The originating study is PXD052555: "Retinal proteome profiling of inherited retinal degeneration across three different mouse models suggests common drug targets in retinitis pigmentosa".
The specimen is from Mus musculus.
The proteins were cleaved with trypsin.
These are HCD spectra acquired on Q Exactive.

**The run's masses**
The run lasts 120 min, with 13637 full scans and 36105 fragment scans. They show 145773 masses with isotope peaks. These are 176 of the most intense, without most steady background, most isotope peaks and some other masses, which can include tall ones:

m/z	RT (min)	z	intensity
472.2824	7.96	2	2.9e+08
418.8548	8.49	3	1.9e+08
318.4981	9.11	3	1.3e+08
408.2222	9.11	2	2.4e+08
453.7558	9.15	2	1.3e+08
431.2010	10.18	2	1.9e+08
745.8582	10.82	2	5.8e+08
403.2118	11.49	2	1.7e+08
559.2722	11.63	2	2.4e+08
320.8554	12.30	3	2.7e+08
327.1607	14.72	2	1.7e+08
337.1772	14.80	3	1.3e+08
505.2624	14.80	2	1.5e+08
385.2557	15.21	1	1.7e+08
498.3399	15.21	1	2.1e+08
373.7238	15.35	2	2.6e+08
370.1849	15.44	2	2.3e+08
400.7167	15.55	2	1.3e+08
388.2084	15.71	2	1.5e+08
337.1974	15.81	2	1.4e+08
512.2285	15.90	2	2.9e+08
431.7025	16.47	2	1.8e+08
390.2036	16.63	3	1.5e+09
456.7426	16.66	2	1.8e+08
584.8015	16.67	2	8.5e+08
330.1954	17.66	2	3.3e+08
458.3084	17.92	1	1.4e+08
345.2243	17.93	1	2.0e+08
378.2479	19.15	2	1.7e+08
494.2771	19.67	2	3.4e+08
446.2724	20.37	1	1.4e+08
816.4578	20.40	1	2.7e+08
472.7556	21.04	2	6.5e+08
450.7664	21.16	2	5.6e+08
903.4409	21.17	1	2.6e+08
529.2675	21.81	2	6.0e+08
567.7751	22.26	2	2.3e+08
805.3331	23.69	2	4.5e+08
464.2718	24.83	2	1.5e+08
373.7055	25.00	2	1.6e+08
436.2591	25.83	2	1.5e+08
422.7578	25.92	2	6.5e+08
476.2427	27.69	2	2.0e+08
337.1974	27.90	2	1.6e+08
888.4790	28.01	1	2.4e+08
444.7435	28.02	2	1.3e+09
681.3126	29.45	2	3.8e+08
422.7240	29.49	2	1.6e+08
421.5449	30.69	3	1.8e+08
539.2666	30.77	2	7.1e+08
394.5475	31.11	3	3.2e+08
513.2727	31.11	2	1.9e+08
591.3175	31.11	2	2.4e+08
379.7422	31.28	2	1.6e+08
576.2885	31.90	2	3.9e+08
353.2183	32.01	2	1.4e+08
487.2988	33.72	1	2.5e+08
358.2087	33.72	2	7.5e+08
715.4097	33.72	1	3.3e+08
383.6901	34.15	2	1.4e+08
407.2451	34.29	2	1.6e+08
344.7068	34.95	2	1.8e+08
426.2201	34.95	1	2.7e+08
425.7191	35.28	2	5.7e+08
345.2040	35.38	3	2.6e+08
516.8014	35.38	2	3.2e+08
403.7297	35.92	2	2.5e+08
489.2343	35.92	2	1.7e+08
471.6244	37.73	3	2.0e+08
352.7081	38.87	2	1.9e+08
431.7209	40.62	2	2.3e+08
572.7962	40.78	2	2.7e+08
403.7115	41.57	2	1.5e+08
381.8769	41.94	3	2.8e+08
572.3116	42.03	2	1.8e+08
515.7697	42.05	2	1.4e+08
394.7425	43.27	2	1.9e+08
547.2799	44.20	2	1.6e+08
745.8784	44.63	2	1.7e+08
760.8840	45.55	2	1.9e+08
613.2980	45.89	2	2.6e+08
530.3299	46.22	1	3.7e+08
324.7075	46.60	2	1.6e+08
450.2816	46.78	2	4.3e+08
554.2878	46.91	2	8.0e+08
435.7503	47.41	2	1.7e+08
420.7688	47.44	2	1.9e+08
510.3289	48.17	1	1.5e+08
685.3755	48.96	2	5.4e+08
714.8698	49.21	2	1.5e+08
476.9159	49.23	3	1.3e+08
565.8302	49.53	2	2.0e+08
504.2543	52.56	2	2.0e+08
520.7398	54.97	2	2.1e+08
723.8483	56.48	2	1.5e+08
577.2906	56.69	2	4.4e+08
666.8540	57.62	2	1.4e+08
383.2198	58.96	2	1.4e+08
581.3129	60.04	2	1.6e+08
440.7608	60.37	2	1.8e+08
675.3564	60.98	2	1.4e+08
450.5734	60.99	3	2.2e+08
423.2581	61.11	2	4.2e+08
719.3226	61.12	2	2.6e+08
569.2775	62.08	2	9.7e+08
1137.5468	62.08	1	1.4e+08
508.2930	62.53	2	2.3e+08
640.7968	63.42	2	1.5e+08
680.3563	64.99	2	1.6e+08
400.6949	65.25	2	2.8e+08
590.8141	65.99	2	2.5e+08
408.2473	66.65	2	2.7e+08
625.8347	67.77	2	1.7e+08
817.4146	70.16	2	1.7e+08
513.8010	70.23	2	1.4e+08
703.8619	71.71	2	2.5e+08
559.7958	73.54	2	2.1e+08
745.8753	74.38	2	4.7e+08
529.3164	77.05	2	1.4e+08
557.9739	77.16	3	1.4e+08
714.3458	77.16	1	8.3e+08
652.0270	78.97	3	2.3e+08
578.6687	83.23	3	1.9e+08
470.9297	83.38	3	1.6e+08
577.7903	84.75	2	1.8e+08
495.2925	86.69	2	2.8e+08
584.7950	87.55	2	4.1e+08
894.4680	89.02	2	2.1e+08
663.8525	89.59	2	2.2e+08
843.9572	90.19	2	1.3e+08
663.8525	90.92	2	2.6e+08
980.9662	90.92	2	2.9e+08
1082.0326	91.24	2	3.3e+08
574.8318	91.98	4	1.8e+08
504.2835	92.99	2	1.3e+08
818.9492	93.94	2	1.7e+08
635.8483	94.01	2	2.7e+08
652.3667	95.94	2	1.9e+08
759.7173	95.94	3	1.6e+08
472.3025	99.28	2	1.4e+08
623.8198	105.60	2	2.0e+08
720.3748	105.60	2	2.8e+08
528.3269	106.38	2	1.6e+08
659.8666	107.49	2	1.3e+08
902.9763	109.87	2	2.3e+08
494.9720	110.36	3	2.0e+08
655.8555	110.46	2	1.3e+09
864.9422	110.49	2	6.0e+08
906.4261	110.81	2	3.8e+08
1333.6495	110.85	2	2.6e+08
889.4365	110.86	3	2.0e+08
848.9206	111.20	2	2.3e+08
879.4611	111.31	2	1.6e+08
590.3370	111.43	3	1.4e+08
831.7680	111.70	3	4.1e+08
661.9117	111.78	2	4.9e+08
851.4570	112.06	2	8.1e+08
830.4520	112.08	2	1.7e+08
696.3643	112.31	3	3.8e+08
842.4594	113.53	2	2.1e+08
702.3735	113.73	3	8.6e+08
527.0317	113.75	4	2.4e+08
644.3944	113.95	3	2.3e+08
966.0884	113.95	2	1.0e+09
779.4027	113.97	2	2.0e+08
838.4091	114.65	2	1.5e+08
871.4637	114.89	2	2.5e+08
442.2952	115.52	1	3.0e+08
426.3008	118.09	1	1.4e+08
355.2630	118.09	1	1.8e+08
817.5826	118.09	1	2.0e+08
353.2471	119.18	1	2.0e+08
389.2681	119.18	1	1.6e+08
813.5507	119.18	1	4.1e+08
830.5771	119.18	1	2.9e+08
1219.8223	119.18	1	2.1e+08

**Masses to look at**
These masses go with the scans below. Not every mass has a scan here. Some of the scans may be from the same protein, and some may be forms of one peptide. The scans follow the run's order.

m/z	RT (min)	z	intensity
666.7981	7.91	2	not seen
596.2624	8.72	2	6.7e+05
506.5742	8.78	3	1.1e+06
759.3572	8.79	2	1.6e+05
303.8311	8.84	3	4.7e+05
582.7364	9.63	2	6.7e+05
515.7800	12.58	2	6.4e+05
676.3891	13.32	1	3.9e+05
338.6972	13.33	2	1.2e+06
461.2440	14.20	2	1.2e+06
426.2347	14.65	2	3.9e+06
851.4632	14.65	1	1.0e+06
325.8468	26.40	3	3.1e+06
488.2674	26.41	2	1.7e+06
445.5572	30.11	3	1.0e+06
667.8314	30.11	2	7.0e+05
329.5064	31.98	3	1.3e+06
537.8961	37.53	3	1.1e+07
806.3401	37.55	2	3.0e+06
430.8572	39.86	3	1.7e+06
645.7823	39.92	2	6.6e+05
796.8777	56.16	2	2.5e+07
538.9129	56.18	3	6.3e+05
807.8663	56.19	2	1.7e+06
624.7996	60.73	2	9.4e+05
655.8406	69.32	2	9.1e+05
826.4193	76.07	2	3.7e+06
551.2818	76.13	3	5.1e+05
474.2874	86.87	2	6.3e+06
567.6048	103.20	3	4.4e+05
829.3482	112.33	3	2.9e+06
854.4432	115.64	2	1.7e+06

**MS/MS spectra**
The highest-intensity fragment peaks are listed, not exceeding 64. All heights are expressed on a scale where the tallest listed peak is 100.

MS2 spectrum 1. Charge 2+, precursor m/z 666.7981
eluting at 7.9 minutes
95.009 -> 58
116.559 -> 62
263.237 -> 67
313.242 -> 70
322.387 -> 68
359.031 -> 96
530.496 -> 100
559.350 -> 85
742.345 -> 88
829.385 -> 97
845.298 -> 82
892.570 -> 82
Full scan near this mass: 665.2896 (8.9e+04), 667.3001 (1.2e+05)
Hits:
1. TGSGGGSSGGGGAGPGGR (60%)
Annotation:
742.345 → y10
829.385 → y11

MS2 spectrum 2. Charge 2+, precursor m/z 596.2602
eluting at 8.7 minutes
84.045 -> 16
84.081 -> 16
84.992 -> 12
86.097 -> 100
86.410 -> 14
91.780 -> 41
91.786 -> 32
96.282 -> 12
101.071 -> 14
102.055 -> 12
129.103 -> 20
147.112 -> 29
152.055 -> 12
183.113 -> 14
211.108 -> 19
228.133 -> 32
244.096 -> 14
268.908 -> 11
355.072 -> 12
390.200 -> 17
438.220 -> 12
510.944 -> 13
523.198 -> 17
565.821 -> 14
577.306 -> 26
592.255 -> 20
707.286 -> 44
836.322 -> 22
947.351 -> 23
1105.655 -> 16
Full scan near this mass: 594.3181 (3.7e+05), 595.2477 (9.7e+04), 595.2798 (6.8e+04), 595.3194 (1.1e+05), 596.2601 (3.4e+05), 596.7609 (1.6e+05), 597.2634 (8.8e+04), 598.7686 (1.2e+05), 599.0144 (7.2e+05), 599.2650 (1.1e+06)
Hits:
1. LNQEDSDNEK (99%)
Annotation:
84.045 → Imm-E-H2O
84.081 → Imm-K-NH3
86.097 → Imm-L/I
101.071 → Imm-Q
102.055 → Imm-E
129.103 → y1-H2O
147.112 → y1
211.108 → b2-NH3
228.133 → b2
390.200 → y3
592.255 → y5
707.286 → y6
836.322 → y7
947.351 → y8-NH3

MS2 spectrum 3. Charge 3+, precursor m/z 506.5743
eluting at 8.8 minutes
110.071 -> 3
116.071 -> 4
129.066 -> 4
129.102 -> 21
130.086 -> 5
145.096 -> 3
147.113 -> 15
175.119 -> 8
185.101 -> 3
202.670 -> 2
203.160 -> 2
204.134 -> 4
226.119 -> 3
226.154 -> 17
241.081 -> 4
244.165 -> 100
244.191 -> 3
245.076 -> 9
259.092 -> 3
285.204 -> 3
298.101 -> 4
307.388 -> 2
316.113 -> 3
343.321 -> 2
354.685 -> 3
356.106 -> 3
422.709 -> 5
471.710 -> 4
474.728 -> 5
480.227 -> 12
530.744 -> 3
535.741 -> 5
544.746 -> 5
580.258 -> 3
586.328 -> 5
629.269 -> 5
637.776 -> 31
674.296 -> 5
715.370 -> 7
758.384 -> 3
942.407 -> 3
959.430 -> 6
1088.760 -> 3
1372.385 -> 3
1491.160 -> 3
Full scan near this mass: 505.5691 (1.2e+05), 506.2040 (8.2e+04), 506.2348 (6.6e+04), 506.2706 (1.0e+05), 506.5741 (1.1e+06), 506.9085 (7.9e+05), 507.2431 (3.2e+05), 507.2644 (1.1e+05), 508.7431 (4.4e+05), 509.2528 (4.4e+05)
Hits:
1. KRTAEEEDEADPK (99%)
Annotation:
129.102 → y1-H2O
130.086 → y1-NH3
147.113 → y1
226.154 → y2-H2O
241.081 → EE-H2O internal
244.165 → y2
245.076 → ED internal
259.092 → EE internal
285.204 → b2
298.101 → DEA-H2O internal
316.113 → DEA internal
422.709 → b7++
471.710 → b8-NH3++
480.227 → b8++
535.741 → b9-H2O++
544.746 → b9++
580.258 → b10++
586.328 → b5
629.269 → b11-NH3++
637.776 → b11++
674.296 → y6
715.370 → b6
942.407 → b8-NH3
959.430 → b8

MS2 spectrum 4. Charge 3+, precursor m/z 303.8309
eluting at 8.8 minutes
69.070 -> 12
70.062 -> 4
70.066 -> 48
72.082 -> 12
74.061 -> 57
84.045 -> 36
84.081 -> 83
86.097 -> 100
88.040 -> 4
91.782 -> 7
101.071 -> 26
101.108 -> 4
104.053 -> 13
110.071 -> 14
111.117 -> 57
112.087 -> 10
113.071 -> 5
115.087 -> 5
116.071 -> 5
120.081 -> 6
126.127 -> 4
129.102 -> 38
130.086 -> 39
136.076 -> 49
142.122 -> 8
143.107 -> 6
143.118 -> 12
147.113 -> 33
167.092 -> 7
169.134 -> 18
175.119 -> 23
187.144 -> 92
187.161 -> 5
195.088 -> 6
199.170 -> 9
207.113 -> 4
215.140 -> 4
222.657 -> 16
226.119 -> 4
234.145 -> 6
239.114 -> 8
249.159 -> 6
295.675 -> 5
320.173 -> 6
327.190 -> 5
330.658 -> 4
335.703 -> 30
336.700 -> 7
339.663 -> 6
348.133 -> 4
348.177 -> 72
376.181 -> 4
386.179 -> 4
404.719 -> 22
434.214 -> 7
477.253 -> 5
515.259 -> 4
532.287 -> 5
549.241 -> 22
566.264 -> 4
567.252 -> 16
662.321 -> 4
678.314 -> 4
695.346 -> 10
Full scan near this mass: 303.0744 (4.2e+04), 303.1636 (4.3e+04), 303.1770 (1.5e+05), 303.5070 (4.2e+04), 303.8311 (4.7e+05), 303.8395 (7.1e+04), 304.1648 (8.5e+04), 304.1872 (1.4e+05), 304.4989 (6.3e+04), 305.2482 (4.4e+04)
Hits:
1. TIYRNDK (99%)
Annotation:
74.061 → y1++
84.081 → Imm-K-NH3
86.097 → Imm-L/I
88.040 → Imm-D
101.108 → Imm-K
112.087 → Imm-R-NH3
129.102 → y1-H2O
130.086 → y1-NH3
136.076 → Imm-Y
147.113 → y1
187.144 → a2
215.140 → b2
320.173 → YR internal
339.663 → y5-NH3++
348.177 → y5++
376.181 → y3
386.179 → RND internal
404.719 → y6++
434.214 → YRN internal
515.259 → y4-NH3
532.287 → y4
549.241 → YRND internal
678.314 → y5-NH3
695.346 → y5

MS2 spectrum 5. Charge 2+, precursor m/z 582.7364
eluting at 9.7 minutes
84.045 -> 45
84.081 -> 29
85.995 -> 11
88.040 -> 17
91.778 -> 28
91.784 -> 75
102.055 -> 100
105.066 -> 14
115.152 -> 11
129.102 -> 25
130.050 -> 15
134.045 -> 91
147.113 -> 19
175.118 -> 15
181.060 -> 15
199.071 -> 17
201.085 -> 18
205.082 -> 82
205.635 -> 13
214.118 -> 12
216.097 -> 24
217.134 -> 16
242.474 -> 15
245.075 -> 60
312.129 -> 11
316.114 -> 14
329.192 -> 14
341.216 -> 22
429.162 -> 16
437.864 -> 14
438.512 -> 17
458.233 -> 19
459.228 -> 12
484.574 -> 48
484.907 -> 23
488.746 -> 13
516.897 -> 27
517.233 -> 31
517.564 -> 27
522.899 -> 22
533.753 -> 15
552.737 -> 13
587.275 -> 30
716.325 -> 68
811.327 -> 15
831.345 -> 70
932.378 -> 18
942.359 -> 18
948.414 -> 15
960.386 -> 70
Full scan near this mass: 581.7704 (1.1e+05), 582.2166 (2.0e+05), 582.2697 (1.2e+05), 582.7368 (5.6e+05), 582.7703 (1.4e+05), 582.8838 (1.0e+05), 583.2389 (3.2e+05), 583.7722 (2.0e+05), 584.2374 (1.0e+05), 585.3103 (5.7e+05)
Hits:
1. RTAEEEDEAD (99%)
Annotation:
84.045 → Imm-E-H2O
88.040 → Imm-D
102.055 → Imm-E
134.045 → y1
205.082 → y2
316.114 → y3-H2O
329.192 → b3
458.233 → b4
587.275 → b5
716.325 → b6
831.345 → b7
960.386 → b8

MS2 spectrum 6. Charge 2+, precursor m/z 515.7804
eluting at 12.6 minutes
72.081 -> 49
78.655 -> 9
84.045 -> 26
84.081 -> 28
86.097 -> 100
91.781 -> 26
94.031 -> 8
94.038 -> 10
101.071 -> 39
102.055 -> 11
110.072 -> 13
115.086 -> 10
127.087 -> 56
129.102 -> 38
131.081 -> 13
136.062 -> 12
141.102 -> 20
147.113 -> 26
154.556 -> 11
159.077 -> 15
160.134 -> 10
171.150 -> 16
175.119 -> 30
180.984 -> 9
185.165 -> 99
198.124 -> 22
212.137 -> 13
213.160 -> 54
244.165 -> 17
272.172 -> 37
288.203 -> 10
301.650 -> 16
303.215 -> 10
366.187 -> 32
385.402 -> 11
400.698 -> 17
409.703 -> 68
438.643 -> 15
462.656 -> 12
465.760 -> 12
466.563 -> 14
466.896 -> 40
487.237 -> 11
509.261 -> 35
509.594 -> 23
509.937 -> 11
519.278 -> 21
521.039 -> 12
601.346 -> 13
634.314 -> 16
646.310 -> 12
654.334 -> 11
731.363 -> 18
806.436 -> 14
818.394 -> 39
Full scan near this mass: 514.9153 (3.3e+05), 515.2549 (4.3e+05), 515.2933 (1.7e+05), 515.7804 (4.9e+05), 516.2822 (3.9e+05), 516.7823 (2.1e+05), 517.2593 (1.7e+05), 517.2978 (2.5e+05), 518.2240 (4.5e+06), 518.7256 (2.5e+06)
Hits:
1. VISPSEDRK (99%)
Annotation:
72.081 → Imm-V
84.045 → Imm-E-H2O
84.081 → Imm-K-NH3
86.097 → Imm-L/I
102.055 → Imm-E
129.102 → y1-H2O
147.113 → y1
185.165 → a2
213.160 → b2
303.215 → y2
366.187 → y6++
400.698 → y7-H2O++
409.703 → y7++
634.314 → y5
731.363 → y6
818.394 → y7

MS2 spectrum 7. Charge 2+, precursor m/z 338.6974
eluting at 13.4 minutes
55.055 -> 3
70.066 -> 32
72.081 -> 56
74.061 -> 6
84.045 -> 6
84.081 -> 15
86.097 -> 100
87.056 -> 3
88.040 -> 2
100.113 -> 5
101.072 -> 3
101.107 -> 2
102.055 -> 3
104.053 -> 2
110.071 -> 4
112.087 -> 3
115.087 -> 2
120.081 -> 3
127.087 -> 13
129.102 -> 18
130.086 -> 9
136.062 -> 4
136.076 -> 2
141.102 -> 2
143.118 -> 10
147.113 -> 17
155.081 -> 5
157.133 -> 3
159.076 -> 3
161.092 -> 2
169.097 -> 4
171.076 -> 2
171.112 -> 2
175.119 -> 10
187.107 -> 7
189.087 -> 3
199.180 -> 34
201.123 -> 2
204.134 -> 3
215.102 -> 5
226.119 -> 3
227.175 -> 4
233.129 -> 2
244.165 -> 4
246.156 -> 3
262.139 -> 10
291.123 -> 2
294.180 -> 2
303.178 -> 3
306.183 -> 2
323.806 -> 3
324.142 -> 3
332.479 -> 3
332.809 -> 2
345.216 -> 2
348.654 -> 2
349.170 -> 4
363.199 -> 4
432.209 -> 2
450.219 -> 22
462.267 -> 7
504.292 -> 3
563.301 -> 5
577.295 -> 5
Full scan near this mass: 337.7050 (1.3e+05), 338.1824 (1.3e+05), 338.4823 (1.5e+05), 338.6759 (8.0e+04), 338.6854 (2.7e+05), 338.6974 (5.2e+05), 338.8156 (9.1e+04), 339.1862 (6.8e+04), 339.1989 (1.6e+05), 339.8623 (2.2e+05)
Hits:
1. ILTVSGS (90%)
Annotation:
72.081 → Imm-V
74.061 → Imm-T
86.097 → Imm-L/I
88.040 → y1-H2O
169.097 → VS-H2O internal
187.107 → VS internal
199.180 → a2
201.123 → TV internal
227.175 → b2
349.170 → y4
432.209 → y5-H2O
450.219 → y5
563.301 → y6

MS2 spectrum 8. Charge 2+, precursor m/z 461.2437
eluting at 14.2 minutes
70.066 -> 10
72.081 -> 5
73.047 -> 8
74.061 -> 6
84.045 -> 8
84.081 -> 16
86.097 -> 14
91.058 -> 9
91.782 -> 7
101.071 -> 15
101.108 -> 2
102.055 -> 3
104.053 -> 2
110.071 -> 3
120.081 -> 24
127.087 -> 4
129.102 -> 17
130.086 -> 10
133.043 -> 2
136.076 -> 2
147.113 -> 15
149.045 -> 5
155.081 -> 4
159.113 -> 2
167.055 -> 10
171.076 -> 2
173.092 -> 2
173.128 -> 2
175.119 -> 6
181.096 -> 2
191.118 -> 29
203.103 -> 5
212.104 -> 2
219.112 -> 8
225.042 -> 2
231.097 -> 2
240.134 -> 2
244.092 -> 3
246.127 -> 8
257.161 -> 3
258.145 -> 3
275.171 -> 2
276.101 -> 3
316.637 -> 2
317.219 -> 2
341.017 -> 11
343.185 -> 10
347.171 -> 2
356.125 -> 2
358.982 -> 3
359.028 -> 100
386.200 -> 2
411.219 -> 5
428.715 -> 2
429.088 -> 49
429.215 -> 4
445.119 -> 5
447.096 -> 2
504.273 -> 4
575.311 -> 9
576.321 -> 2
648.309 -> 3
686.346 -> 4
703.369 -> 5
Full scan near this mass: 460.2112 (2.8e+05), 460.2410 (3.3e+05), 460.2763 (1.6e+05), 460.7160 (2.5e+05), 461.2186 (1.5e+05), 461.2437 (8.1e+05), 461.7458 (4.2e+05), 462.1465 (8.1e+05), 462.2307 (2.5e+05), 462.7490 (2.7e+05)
Hits:
1. AFQATQQK (99%)
Annotation:
74.061 → Imm-T
84.045 → Imm-Q-NH3
84.081 → Imm-K-NH3
101.071 → Imm-Q
101.108 → Imm-K
120.081 → Imm-F
129.102 → y1-H2O
130.086 → y1-NH3
147.113 → y1
191.118 → a2
219.112 → b2
257.161 → y2-H2O
258.145 → y2-NH3
275.171 → y2
343.185 → y6-H2O++
347.171 → b3
386.200 → y3-NH3
504.273 → y4
575.311 → y5
686.346 → y6-NH3
703.369 → y6

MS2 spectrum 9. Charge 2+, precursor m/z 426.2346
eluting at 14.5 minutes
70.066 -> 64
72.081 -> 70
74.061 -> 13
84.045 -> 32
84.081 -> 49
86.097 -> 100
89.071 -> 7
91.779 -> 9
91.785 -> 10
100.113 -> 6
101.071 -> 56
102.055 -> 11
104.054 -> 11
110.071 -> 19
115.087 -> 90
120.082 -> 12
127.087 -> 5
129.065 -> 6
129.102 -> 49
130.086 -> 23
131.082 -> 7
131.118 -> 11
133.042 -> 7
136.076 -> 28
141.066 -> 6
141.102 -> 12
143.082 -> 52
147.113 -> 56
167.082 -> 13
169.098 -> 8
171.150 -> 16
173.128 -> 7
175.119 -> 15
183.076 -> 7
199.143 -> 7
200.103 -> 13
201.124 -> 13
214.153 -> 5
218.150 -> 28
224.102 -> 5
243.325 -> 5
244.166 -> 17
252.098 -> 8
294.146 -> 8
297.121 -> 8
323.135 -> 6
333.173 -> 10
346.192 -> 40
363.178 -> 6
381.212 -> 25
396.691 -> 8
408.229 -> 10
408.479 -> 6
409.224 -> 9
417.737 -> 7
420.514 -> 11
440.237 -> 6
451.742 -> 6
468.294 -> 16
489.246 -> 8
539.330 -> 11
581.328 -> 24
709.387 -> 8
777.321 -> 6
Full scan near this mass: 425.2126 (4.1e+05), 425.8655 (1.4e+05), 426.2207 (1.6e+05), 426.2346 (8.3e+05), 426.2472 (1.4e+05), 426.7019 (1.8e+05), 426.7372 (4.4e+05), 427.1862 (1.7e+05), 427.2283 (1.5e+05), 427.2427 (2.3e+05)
Hits:
1. AAQTVYAK (99%)
Annotation:
72.081 → Imm-V
74.061 → Imm-T
84.045 → Imm-Q-NH3
84.081 → Imm-K-NH3
101.071 → Imm-Q
115.087 → a2
129.102 → y1-H2O
130.086 → y1-NH3
136.076 → Imm-Y
143.082 → b2
147.113 → y1
201.124 → y2-NH3
218.150 → y2
346.192 → y6-H2O++
381.212 → y3
581.328 → y5
709.387 → y6

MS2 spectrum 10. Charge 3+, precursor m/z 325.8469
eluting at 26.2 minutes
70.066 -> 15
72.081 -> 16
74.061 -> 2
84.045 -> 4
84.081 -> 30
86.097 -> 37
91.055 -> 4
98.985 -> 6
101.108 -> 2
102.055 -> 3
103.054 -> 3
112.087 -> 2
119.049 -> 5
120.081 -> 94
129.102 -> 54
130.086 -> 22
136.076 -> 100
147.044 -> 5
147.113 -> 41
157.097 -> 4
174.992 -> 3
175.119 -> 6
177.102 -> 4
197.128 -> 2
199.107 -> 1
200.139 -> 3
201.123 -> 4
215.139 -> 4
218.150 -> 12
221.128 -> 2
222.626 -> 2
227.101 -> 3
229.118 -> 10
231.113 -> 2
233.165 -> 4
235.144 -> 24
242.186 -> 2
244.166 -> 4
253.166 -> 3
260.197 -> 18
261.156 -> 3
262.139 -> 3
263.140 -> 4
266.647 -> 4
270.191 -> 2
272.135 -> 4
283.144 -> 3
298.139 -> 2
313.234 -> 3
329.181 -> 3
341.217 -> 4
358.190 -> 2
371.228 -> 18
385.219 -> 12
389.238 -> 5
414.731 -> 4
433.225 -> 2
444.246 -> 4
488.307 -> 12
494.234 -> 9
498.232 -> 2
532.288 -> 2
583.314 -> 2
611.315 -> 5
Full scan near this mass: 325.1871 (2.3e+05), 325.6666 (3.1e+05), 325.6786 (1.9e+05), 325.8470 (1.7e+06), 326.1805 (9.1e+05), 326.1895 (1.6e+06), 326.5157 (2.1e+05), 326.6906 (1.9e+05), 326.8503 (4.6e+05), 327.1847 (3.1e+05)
Hits:
1. FLRDPEAK (98%)
Annotation:
70.066 → Imm-P
74.061 → y1++
84.045 → Imm-E-H2O
84.081 → Imm-K-NH3
86.097 → Imm-L/I
101.108 → Imm-K
102.055 → Imm-E
112.087 → Imm-R-NH3
120.081 → Imm-F
129.102 → y1-H2O
130.086 → y1-NH3
147.113 → y1
200.139 → y2-H2O
201.123 → y2-NH3
218.150 → y2
222.626 → y4++
233.165 → a2
261.156 → b2
266.647 → b4++
298.139 → PEA internal
329.181 → y3-H2O
358.190 → y6++
385.219 → LRD internal
414.731 → y7++
444.246 → y4
498.232 → RDPE internal
532.288 → b4

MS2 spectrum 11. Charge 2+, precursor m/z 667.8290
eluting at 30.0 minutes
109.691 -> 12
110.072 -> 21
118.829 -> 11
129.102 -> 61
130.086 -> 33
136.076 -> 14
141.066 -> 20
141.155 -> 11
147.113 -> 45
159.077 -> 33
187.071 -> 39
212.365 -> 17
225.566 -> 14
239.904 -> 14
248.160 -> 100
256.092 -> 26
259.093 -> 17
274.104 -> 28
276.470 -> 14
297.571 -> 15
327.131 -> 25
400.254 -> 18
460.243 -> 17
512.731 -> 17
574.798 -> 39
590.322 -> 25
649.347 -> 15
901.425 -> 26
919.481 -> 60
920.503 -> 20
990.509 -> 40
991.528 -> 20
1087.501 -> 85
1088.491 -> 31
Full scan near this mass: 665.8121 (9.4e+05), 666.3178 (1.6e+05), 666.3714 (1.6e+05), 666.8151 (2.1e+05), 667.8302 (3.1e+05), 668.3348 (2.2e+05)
Hits:
1. GESAASEIRADTK (99%)
Annotation:
129.102 → y1-H2O
130.086 → y1-NH3
147.113 → y1
159.077 → a2
187.071 → b2
248.160 → y2
256.092 → b3-H2O
274.104 → b3
327.131 → b4-H2O
460.243 → y8++
574.798 → y11++
590.322 → y5
901.425 → b9
919.481 → y8
990.509 → y9
1087.501 → b11

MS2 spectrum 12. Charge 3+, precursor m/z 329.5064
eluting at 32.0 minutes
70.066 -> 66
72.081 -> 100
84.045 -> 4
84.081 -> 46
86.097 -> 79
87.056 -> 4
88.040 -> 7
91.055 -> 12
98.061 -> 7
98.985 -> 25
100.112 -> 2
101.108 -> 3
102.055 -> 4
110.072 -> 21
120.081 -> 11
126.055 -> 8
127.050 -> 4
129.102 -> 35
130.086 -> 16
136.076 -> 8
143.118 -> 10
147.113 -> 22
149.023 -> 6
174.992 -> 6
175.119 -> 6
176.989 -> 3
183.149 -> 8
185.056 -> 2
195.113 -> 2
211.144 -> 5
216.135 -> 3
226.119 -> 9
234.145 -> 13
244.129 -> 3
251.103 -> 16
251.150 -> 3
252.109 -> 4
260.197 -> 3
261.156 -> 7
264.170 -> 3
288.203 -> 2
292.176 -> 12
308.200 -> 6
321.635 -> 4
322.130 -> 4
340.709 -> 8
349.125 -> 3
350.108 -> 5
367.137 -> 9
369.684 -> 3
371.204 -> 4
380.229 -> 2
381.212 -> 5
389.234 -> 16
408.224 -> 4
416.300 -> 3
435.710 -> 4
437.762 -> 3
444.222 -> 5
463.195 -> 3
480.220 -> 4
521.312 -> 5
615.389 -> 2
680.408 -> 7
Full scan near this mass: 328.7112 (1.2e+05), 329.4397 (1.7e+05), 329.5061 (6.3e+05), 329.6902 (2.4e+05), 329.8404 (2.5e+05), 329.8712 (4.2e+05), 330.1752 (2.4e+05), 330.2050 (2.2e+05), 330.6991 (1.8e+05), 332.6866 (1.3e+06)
Hits:
1. VDNHLFNK (99%)
Annotation:
72.081 → Imm-V
84.081 → Imm-K-NH3
86.097 → Imm-L/I
87.056 → Imm-N
88.040 → Imm-D
101.108 → Imm-K
110.072 → Imm-H
120.081 → Imm-F
129.102 → y1-H2O
130.086 → y1-NH3
147.113 → y1
244.129 → y2-NH3
261.156 → y2
367.137 → DNH internal
408.224 → y3
435.710 → y7-NH3++
444.222 → y7++
480.220 → DNHL internal
521.312 → y4

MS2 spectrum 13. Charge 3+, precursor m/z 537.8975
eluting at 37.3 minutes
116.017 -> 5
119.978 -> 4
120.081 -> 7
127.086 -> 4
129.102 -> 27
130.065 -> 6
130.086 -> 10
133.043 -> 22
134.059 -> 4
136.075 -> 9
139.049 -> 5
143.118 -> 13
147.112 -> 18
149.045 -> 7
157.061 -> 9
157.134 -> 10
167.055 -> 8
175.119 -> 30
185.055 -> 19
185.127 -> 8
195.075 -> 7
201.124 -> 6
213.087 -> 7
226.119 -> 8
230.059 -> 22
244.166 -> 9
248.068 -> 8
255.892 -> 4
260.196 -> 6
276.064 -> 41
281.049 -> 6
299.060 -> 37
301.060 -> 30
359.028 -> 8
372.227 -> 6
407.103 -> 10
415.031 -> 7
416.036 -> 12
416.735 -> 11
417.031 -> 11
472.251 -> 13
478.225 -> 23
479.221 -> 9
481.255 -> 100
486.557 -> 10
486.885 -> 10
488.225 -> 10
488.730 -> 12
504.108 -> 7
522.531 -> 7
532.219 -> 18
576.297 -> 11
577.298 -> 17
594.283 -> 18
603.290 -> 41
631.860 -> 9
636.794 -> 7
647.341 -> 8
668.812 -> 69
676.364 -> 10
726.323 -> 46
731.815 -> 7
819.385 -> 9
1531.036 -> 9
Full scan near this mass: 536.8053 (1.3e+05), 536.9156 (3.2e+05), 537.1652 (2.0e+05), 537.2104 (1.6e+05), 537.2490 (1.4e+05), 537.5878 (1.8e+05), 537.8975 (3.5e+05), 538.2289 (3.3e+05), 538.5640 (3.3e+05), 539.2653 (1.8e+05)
Hits:
1. C[+57.0215]DMEDERVVSSER (99%)
Annotation:
133.043 → a1
175.119 → y1
248.068 → a2
276.064 → b2
407.103 → b3
416.735 → y7++
472.251 → y8-H2O++
478.225 → y4
481.255 → y8++
532.219 → prec-NH3+++
577.298 → y5
594.283 → y10-H2O++
603.290 → y10++
668.812 → y11++
676.364 → y6
726.323 → y12++

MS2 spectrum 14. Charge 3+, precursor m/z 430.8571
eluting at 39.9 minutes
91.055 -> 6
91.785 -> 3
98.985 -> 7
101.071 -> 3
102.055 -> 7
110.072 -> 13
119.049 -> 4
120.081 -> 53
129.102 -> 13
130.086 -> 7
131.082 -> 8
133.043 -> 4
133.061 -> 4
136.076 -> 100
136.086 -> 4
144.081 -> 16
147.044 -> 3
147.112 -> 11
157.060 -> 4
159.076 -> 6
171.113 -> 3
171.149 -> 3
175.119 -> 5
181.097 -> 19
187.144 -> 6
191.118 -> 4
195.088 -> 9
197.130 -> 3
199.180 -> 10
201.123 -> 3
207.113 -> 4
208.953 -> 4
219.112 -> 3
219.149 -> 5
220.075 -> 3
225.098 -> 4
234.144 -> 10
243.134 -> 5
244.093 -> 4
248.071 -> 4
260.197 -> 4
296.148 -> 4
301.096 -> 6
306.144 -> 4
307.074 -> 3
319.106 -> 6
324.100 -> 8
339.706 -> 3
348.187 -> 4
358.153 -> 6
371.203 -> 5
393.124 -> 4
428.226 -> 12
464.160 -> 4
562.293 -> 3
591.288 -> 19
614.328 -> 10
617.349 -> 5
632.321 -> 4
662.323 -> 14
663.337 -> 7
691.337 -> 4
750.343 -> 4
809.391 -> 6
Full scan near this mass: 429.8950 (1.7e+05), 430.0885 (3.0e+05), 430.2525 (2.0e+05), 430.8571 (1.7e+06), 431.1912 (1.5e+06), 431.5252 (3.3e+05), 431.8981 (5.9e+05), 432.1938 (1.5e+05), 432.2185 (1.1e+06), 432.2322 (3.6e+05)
Hits:
1. YC[+57.0215]SAFAYGHSK (99%)
Annotation:
110.072 → Imm-H
120.081 → Imm-F
129.102 → y1-H2O
130.086 → y1-NH3
131.082 → SA-CO internal
133.043 → Imm-C(cam)
136.076 → Imm-Y
147.112 → y1
159.076 → SA internal
191.118 → AF-CO internal
195.088 → GH internal
219.112 → AF internal
220.075 → C[+57.0215]S-CO internal
225.098 → HS internal
234.144 → y2
248.071 → C[+57.0215]S internal
296.148 → y5++
301.096 → C[+57.0215]SA-H2O internal
306.144 → SAF internal
319.106 → C[+57.0215]SA internal
324.100 → b2
358.153 → YGH internal
371.203 → y3
393.124 → b3-H2O
428.226 → y4
464.160 → b4-H2O
591.288 → y5
662.323 → y6
809.391 → y7

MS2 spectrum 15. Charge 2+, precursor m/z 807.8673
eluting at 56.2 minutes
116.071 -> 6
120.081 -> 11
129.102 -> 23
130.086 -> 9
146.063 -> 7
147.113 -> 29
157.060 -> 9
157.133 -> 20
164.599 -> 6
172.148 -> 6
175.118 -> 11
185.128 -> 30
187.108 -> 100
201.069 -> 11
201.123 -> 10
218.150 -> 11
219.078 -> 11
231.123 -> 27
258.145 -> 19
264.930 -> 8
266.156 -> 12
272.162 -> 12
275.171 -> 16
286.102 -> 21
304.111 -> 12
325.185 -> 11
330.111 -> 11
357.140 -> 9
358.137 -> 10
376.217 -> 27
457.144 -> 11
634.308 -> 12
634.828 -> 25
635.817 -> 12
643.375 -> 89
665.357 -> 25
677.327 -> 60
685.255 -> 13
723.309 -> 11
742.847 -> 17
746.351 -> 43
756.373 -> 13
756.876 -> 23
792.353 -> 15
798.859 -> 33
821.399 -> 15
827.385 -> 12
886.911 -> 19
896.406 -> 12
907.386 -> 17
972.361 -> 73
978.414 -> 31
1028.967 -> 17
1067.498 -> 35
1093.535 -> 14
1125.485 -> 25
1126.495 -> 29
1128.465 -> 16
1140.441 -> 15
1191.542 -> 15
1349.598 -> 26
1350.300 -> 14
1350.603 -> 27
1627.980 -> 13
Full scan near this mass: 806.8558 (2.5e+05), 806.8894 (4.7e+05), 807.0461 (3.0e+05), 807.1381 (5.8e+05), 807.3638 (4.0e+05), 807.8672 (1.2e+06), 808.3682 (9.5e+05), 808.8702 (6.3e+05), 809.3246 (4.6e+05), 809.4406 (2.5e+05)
Hits:
1. MSESLDTADPAVTGAK, carrying a sodium ion in place of a proton (+21.982 Da) at an undetermined site (90%)
Annotation:
129.102 → y1-H2O
130.086 → y1-NH3
147.113 → y1
201.069 → b2-H2O
201.123 → y2-NH3
218.150 → y2
219.078 → b2
258.145 → y3-NH3
272.162 → AVT internal
275.171 → y3
286.102 → SES-H2O internal
304.111 → SES internal
330.111 → b3-H2O
376.217 → y4
634.308 → y13++
643.375 → y7
685.255 → b6
798.859 → prec-H2O++
972.361 → b9
1067.498 → y11
1140.441 → b11

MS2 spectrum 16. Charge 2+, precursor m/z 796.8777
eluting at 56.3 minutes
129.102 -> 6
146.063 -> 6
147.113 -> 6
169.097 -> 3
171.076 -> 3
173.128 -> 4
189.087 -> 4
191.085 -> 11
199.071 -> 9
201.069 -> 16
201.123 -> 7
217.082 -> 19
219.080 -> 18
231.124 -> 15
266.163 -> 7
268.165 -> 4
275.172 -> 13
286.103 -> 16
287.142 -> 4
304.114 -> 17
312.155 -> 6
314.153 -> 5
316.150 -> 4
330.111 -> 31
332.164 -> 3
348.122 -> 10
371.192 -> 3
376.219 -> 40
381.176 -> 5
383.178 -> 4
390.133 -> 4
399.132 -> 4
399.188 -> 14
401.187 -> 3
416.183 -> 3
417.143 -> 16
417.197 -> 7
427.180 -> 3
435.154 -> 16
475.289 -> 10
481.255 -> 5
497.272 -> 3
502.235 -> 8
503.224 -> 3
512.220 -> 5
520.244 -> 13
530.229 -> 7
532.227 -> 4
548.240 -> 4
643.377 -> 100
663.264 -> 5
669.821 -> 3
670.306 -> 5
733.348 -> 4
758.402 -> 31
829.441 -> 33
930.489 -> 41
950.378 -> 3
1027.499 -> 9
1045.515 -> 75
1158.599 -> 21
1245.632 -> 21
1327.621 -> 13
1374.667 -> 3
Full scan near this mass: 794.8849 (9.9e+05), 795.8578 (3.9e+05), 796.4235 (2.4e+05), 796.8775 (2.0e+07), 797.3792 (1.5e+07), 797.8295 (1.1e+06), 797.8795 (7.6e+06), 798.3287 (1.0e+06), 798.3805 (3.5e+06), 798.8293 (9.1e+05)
Relative to scan 15, this peptide measures about 21.98 Da lighter. The peaks in common include that scan's b2, y1, y3, y4 and y7. Moved by the same mass: that scan's b6 to 663.264, b9 to 950.378, y11 to 1045.515.
Hits:
1. MSESLDTADPAVTGAK (99%)
Annotation:
129.102 → y1-H2O
147.113 → y1
169.097 → PA internal
189.087 → SE-CO internal
191.085 → a2
199.071 → SE-H2O internal
201.069 → b2-H2O
201.123 → y2-NH3
217.082 → SE internal
219.080 → b2
268.165 → PAV internal
275.172 → y3
286.103 → SES-H2O internal
304.114 → SES internal
316.150 → SLD internal
330.111 → b3-H2O
348.122 → b3
371.192 → y8-NH3++
376.219 → y4
417.143 → b4-H2O
417.197 → SESL internal
435.154 → b4
475.289 → y5
497.272 → PAVTGA internal
520.244 → a5
530.229 → b5-H2O
548.240 → b5
643.377 → y7
663.264 → b6
758.402 → y8
829.441 → y9
930.489 → y10
950.378 → b9
1027.499 → y11-H2O
1045.515 → y11
1158.599 → y12
1245.632 → y13
1374.667 → y14

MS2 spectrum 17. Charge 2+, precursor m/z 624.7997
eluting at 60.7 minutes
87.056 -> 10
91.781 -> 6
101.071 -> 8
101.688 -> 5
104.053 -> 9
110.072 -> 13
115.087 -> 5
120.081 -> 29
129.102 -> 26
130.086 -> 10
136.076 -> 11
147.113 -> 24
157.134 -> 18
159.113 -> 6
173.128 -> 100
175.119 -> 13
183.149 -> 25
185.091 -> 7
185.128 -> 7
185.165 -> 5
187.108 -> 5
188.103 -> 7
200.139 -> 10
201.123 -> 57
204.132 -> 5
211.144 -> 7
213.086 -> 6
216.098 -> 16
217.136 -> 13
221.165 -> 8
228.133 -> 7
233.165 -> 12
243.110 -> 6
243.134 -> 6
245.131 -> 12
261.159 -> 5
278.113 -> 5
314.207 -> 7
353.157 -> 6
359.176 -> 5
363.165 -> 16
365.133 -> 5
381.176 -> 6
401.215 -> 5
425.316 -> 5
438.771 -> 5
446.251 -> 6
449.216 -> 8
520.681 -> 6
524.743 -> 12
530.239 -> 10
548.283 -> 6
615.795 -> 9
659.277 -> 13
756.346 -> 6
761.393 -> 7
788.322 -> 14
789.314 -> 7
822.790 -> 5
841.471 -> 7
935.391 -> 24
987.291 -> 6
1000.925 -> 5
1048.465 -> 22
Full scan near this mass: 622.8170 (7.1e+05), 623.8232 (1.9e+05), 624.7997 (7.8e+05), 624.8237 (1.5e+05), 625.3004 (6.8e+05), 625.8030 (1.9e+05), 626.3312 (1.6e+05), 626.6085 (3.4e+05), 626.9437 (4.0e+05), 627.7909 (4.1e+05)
Hits:
1. SIIFEEHMDK (99%)
Annotation:
104.053 → Imm-M
110.072 → Imm-H
120.081 → Imm-F
129.102 → y1-H2O
130.086 → y1-NH3
147.113 → y1
173.128 → a2
201.123 → b2
233.165 → IF-CO internal
261.159 → IF internal
314.207 → b3
524.743 → y8++
530.239 → y4
615.795 → prec-H2O++
659.277 → y5
788.322 → y6
935.391 → y7
1048.465 → y8

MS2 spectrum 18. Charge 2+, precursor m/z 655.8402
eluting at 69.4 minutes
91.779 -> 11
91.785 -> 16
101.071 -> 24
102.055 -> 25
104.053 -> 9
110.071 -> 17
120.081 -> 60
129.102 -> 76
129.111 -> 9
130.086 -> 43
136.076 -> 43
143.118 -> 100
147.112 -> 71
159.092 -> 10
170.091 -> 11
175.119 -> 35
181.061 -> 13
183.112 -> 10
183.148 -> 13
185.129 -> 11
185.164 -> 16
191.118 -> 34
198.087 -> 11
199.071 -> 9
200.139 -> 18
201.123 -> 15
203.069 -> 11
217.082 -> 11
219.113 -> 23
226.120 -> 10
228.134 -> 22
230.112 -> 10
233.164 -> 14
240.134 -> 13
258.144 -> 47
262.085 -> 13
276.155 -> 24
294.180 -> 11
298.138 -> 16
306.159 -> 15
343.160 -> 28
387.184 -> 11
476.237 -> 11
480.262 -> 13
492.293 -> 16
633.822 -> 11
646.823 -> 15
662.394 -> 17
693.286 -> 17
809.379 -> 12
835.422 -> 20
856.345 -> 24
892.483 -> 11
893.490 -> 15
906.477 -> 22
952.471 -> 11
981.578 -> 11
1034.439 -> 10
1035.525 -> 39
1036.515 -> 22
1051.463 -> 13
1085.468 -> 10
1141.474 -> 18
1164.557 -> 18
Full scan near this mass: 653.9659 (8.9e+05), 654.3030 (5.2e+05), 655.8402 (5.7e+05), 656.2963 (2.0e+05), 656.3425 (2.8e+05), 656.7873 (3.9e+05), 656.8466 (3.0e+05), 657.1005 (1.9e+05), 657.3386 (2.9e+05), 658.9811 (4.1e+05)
Hits:
1. AFAERFLAEEK (99%)
Annotation:
102.055 → Imm-E
120.081 → Imm-F
129.102 → y1-H2O
130.086 → y1-NH3
147.112 → y1
191.118 → a2
219.113 → b2
258.144 → y2-H2O
276.155 → y2
387.184 → y3-H2O
476.237 → y4
646.823 → prec-H2O++
892.483 → y7
906.477 → b8
1035.525 → b9
1164.557 → b10

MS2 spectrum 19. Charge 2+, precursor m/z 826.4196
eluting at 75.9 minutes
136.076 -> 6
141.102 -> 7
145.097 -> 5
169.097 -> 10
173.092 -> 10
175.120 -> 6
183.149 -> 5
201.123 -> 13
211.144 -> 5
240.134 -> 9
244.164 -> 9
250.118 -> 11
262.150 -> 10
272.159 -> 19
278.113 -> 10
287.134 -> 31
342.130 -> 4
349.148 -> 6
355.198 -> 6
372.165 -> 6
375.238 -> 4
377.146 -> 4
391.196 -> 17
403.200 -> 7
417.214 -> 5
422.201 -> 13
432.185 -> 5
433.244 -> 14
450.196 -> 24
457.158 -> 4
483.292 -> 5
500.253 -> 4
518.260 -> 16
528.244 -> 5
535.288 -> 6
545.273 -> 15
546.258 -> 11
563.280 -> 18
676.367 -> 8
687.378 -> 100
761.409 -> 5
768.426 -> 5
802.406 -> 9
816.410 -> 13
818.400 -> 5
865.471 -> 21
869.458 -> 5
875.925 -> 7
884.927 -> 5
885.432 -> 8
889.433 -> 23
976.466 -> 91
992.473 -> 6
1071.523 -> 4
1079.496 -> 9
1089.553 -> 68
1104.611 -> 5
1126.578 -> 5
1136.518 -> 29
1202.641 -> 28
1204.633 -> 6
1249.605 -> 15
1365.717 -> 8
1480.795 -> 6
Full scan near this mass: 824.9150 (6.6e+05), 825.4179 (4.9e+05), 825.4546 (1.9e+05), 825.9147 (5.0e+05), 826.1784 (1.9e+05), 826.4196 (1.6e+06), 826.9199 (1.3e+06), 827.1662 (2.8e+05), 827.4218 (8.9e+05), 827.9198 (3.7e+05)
Hits:
1. TANYLISSDPTNLSR (99%)
Annotation:
136.076 → Imm-Y
145.097 → a2
173.092 → b2
175.120 → y1
201.123 → IS internal
250.118 → NY-CO internal
262.150 → y2
278.113 → NY internal
287.134 → b3
349.148 → ANY internal
375.238 → y3
391.196 → NYL internal
422.201 → a4
432.185 → b4-H2O
450.196 → b4
535.288 → a5
545.273 → y10++
546.258 → b5-NH3
563.280 → b5
676.367 → b6
687.378 → y6
802.406 → y7
889.433 → y8
976.466 → y9
1071.523 → y10-H2O
1089.553 → y10
1202.641 → y11
1365.717 → y12

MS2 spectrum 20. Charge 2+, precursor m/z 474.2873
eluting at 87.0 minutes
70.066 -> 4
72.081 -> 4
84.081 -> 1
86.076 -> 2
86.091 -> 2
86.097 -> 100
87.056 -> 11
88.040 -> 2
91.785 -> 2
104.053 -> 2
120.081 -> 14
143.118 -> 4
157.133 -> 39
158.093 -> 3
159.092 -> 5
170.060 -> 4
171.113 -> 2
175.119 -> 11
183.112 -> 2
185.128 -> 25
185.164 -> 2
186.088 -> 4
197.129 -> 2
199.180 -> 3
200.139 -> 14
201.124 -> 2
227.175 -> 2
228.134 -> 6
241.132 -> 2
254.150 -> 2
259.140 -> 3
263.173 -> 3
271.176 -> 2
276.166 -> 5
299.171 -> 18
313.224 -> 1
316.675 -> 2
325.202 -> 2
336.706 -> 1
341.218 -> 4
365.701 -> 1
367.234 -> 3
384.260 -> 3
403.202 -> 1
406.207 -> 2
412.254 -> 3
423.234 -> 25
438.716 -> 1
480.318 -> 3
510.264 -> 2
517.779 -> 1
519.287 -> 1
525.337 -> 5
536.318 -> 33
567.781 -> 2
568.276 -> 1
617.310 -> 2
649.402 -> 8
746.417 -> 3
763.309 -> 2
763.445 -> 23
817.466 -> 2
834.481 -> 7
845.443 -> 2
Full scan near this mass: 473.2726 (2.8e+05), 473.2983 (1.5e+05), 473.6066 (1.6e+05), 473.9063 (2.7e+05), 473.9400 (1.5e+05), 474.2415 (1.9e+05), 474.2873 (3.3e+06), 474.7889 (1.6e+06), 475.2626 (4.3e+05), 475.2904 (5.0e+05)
Hits:
1. LANLLFTR (95%)
2. LANILFTR (5%)
Annotation, assuming the first:
86.097 → Imm-L/I
87.056 → Imm-N
120.081 → Imm-F
157.133 → a2
158.093 → y1-NH3
175.119 → y1
185.128 → b2
186.088 → AN internal
199.180 → LL-CO internal
200.139 → NL-CO internal
227.175 → LL internal
228.134 → NL internal
259.140 → y2-NH3
271.176 → a3
276.166 → y2
299.171 → b3
325.202 → y5++
341.218 → NLL internal
384.260 → a4
406.207 → y3-NH3
412.254 → b4
423.234 → y3
519.287 → y4-NH3
525.337 → b5
536.318 → y4
649.402 → y5
746.417 → y6-NH3
763.445 → y6
834.481 → y7

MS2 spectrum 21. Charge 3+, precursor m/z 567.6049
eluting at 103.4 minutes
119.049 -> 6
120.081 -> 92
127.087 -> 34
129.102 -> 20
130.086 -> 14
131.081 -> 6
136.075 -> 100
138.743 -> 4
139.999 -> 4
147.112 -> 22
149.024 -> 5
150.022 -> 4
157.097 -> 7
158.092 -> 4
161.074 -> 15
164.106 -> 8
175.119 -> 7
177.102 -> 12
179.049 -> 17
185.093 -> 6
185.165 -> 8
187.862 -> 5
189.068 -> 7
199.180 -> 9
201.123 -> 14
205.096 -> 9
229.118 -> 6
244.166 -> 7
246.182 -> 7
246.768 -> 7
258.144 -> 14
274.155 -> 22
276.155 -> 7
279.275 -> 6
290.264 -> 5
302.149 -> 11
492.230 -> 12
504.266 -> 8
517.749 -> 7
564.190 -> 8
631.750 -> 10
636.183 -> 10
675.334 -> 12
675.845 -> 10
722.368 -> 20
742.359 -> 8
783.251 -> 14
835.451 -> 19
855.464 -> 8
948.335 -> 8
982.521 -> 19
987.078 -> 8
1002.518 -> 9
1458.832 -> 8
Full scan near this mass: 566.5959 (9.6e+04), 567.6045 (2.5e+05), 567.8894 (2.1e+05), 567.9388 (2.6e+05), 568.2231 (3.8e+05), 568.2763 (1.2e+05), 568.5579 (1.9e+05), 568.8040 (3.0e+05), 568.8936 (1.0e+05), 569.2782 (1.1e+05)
Hits:
1. GMYPSYFLHLDTEK (99%)
Annotation:
120.081 → Imm-F
129.102 → y1-H2O
130.086 → y1-NH3
136.075 → Imm-Y
147.112 → y1
157.097 → PS-CO internal
161.074 → a2
185.093 → PS internal
189.068 → b2
201.123 → LD-CO internal
229.118 → LD internal
258.144 → y2-H2O
276.155 → y2
492.230 → y4
675.334 → y11++
742.359 → y6
855.464 → y7
1002.518 → y8

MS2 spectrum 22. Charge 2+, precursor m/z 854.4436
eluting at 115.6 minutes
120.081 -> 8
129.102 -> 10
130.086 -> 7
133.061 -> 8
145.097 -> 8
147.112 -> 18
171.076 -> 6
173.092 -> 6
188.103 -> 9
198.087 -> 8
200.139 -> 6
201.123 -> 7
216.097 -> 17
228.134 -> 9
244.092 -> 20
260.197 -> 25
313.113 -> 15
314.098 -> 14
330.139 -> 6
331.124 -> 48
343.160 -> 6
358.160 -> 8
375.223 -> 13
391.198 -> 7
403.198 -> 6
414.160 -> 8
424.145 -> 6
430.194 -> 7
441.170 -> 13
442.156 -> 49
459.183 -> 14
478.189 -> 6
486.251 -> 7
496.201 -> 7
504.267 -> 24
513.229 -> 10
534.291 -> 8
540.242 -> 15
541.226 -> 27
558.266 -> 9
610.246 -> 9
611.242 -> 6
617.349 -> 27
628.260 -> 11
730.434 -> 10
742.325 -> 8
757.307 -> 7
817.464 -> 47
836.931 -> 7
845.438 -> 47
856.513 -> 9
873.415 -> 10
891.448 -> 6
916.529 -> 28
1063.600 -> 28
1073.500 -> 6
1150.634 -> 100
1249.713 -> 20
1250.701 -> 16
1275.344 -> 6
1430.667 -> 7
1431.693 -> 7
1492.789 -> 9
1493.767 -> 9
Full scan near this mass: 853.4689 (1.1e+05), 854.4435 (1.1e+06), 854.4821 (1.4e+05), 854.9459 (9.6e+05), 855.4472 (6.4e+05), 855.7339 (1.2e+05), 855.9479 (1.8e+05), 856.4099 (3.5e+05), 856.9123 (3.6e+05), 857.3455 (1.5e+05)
Hits:
1. QSDQVSFVSLIEDLK (99%)
Annotation:
120.081 → Imm-F
129.102 → y1-H2O
130.086 → y1-NH3
147.112 → y1
188.103 → a2
198.087 → b2-H2O
200.139 → QV-CO internal
201.123 → SL internal
216.097 → b2
228.134 → QV internal
244.092 → DQ internal
260.197 → y2
313.113 → b3-H2O
314.098 → b3-NH3
331.124 → b3
343.160 → DQV internal
358.160 → IED internal
375.223 → y3
430.194 → SDQV internal
441.170 → b4-H2O
442.156 → b4-NH3
459.183 → b4
486.251 → y4-H2O
504.267 → y4
540.242 → b5-H2O
541.226 → b5-NH3
617.349 → y5
628.260 → b6-NH3
730.434 → y6
817.464 → y7
845.438 → prec-H2O++
873.415 → b8-H2O
916.529 → y8
1063.600 → y9
1150.634 → y10
1430.667 → b13-H2O
1492.789 → y13

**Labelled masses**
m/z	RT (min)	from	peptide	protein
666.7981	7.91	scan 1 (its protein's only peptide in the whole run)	TGSGGGSSGGGGAGPGGR (uncertain)	Prrc2a, if the peptide is right (rests on one peptide)
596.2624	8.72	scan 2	LNQEDSDNEK	Hook3
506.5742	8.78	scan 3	KRTAEEEDEADPK	Ptms
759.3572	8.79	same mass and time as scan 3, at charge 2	KRTAEEEDEADPK	Ptms
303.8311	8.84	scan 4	TIYRNDK	Rab3a
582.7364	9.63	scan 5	RTAEEEDEAD	Ptms
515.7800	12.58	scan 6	VISPSEDRK	Prkca
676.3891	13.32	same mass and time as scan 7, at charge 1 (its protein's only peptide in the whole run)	ILTVSGS	Or6k14 (rests on one peptide)
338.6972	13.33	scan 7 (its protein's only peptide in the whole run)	ILTVSGS	Or6k14 (rests on one peptide)
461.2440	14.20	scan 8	AFQATQQK	Setd7
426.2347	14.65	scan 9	AAQTVYAK	Tulp1
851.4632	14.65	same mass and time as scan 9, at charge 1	AAQTVYAK	Tulp1
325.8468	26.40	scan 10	FLRDPEAK	Tulp1
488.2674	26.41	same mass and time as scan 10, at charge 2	FLRDPEAK	Tulp1
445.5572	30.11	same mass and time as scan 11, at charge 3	GESAASEIRADTK	Rdh12
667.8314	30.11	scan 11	GESAASEIRADTK	Rdh12
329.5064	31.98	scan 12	VDNHLFNK	Pip4k2b (or a close relative)
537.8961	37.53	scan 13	C[+57.0215]DMEDERVVSSER	Rab3a
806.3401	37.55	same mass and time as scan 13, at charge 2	C[+57.0215]DMEDERVVSSER	Rab3a
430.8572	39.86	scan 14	YC[+57.0215]SAFAYGHSK	Rdh12
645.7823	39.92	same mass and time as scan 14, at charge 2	YC[+57.0215]SAFAYGHSK	Rdh12
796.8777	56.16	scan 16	MSESLDTADPAVTGAK	Rab3a
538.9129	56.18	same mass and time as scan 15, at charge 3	MSESLDTADPAVTGAK and a sodium ion in place of a proton (+21.982 Da), position not fixed by the fragments	Rab3a
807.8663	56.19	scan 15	MSESLDTADPAVTGAK with a sodium ion in place of a proton (+21.982 Da) (unlocalised)	Rab3a
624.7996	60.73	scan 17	SIIFEEHMDK	Hibch
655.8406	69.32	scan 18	AFAERFLAEEK	Rdh12
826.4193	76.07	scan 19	TANYLISSDPTNLSR	Tulp1
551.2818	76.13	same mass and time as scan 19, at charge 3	TANYLISSDPTNLSR	Tulp1
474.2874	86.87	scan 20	LANLLFTR	Rdh12 (or a close relative)
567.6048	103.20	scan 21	GMYPSYFLHLDTEK	Tulp1
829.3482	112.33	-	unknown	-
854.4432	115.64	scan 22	QSDQVSFVSLIEDLK	Ktn1

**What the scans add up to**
- Scans 3 and 5: 2 peptides of Ptms protein (Ptms, Q66JR8). These scans cover residues 189-201 of its 211 residues.
- Scans 4, 13, 15 and 16: 3 peptides of Ras-related protein Rab-3A (Rab3a, P63011). These scans cover residues 63-69, 137-149 and 187-202 of its 220 residues.
- Scans 9, 10, 19 and 21: 4 peptides of Tubby-related protein 1 (Tulp1, Q9Z273). These scans cover residues 78-93, 320-333 and 348-362 of its 543 residues.
- Scans 11, 14, 18 and 20: 4 peptides of Retinol dehydrogenase 12 (Rdh12, Q8BYK4). These scans cover residues 76-88, 107-117 and 194-212 of its 316 residues. 1 of the peptides could also come from a close relative.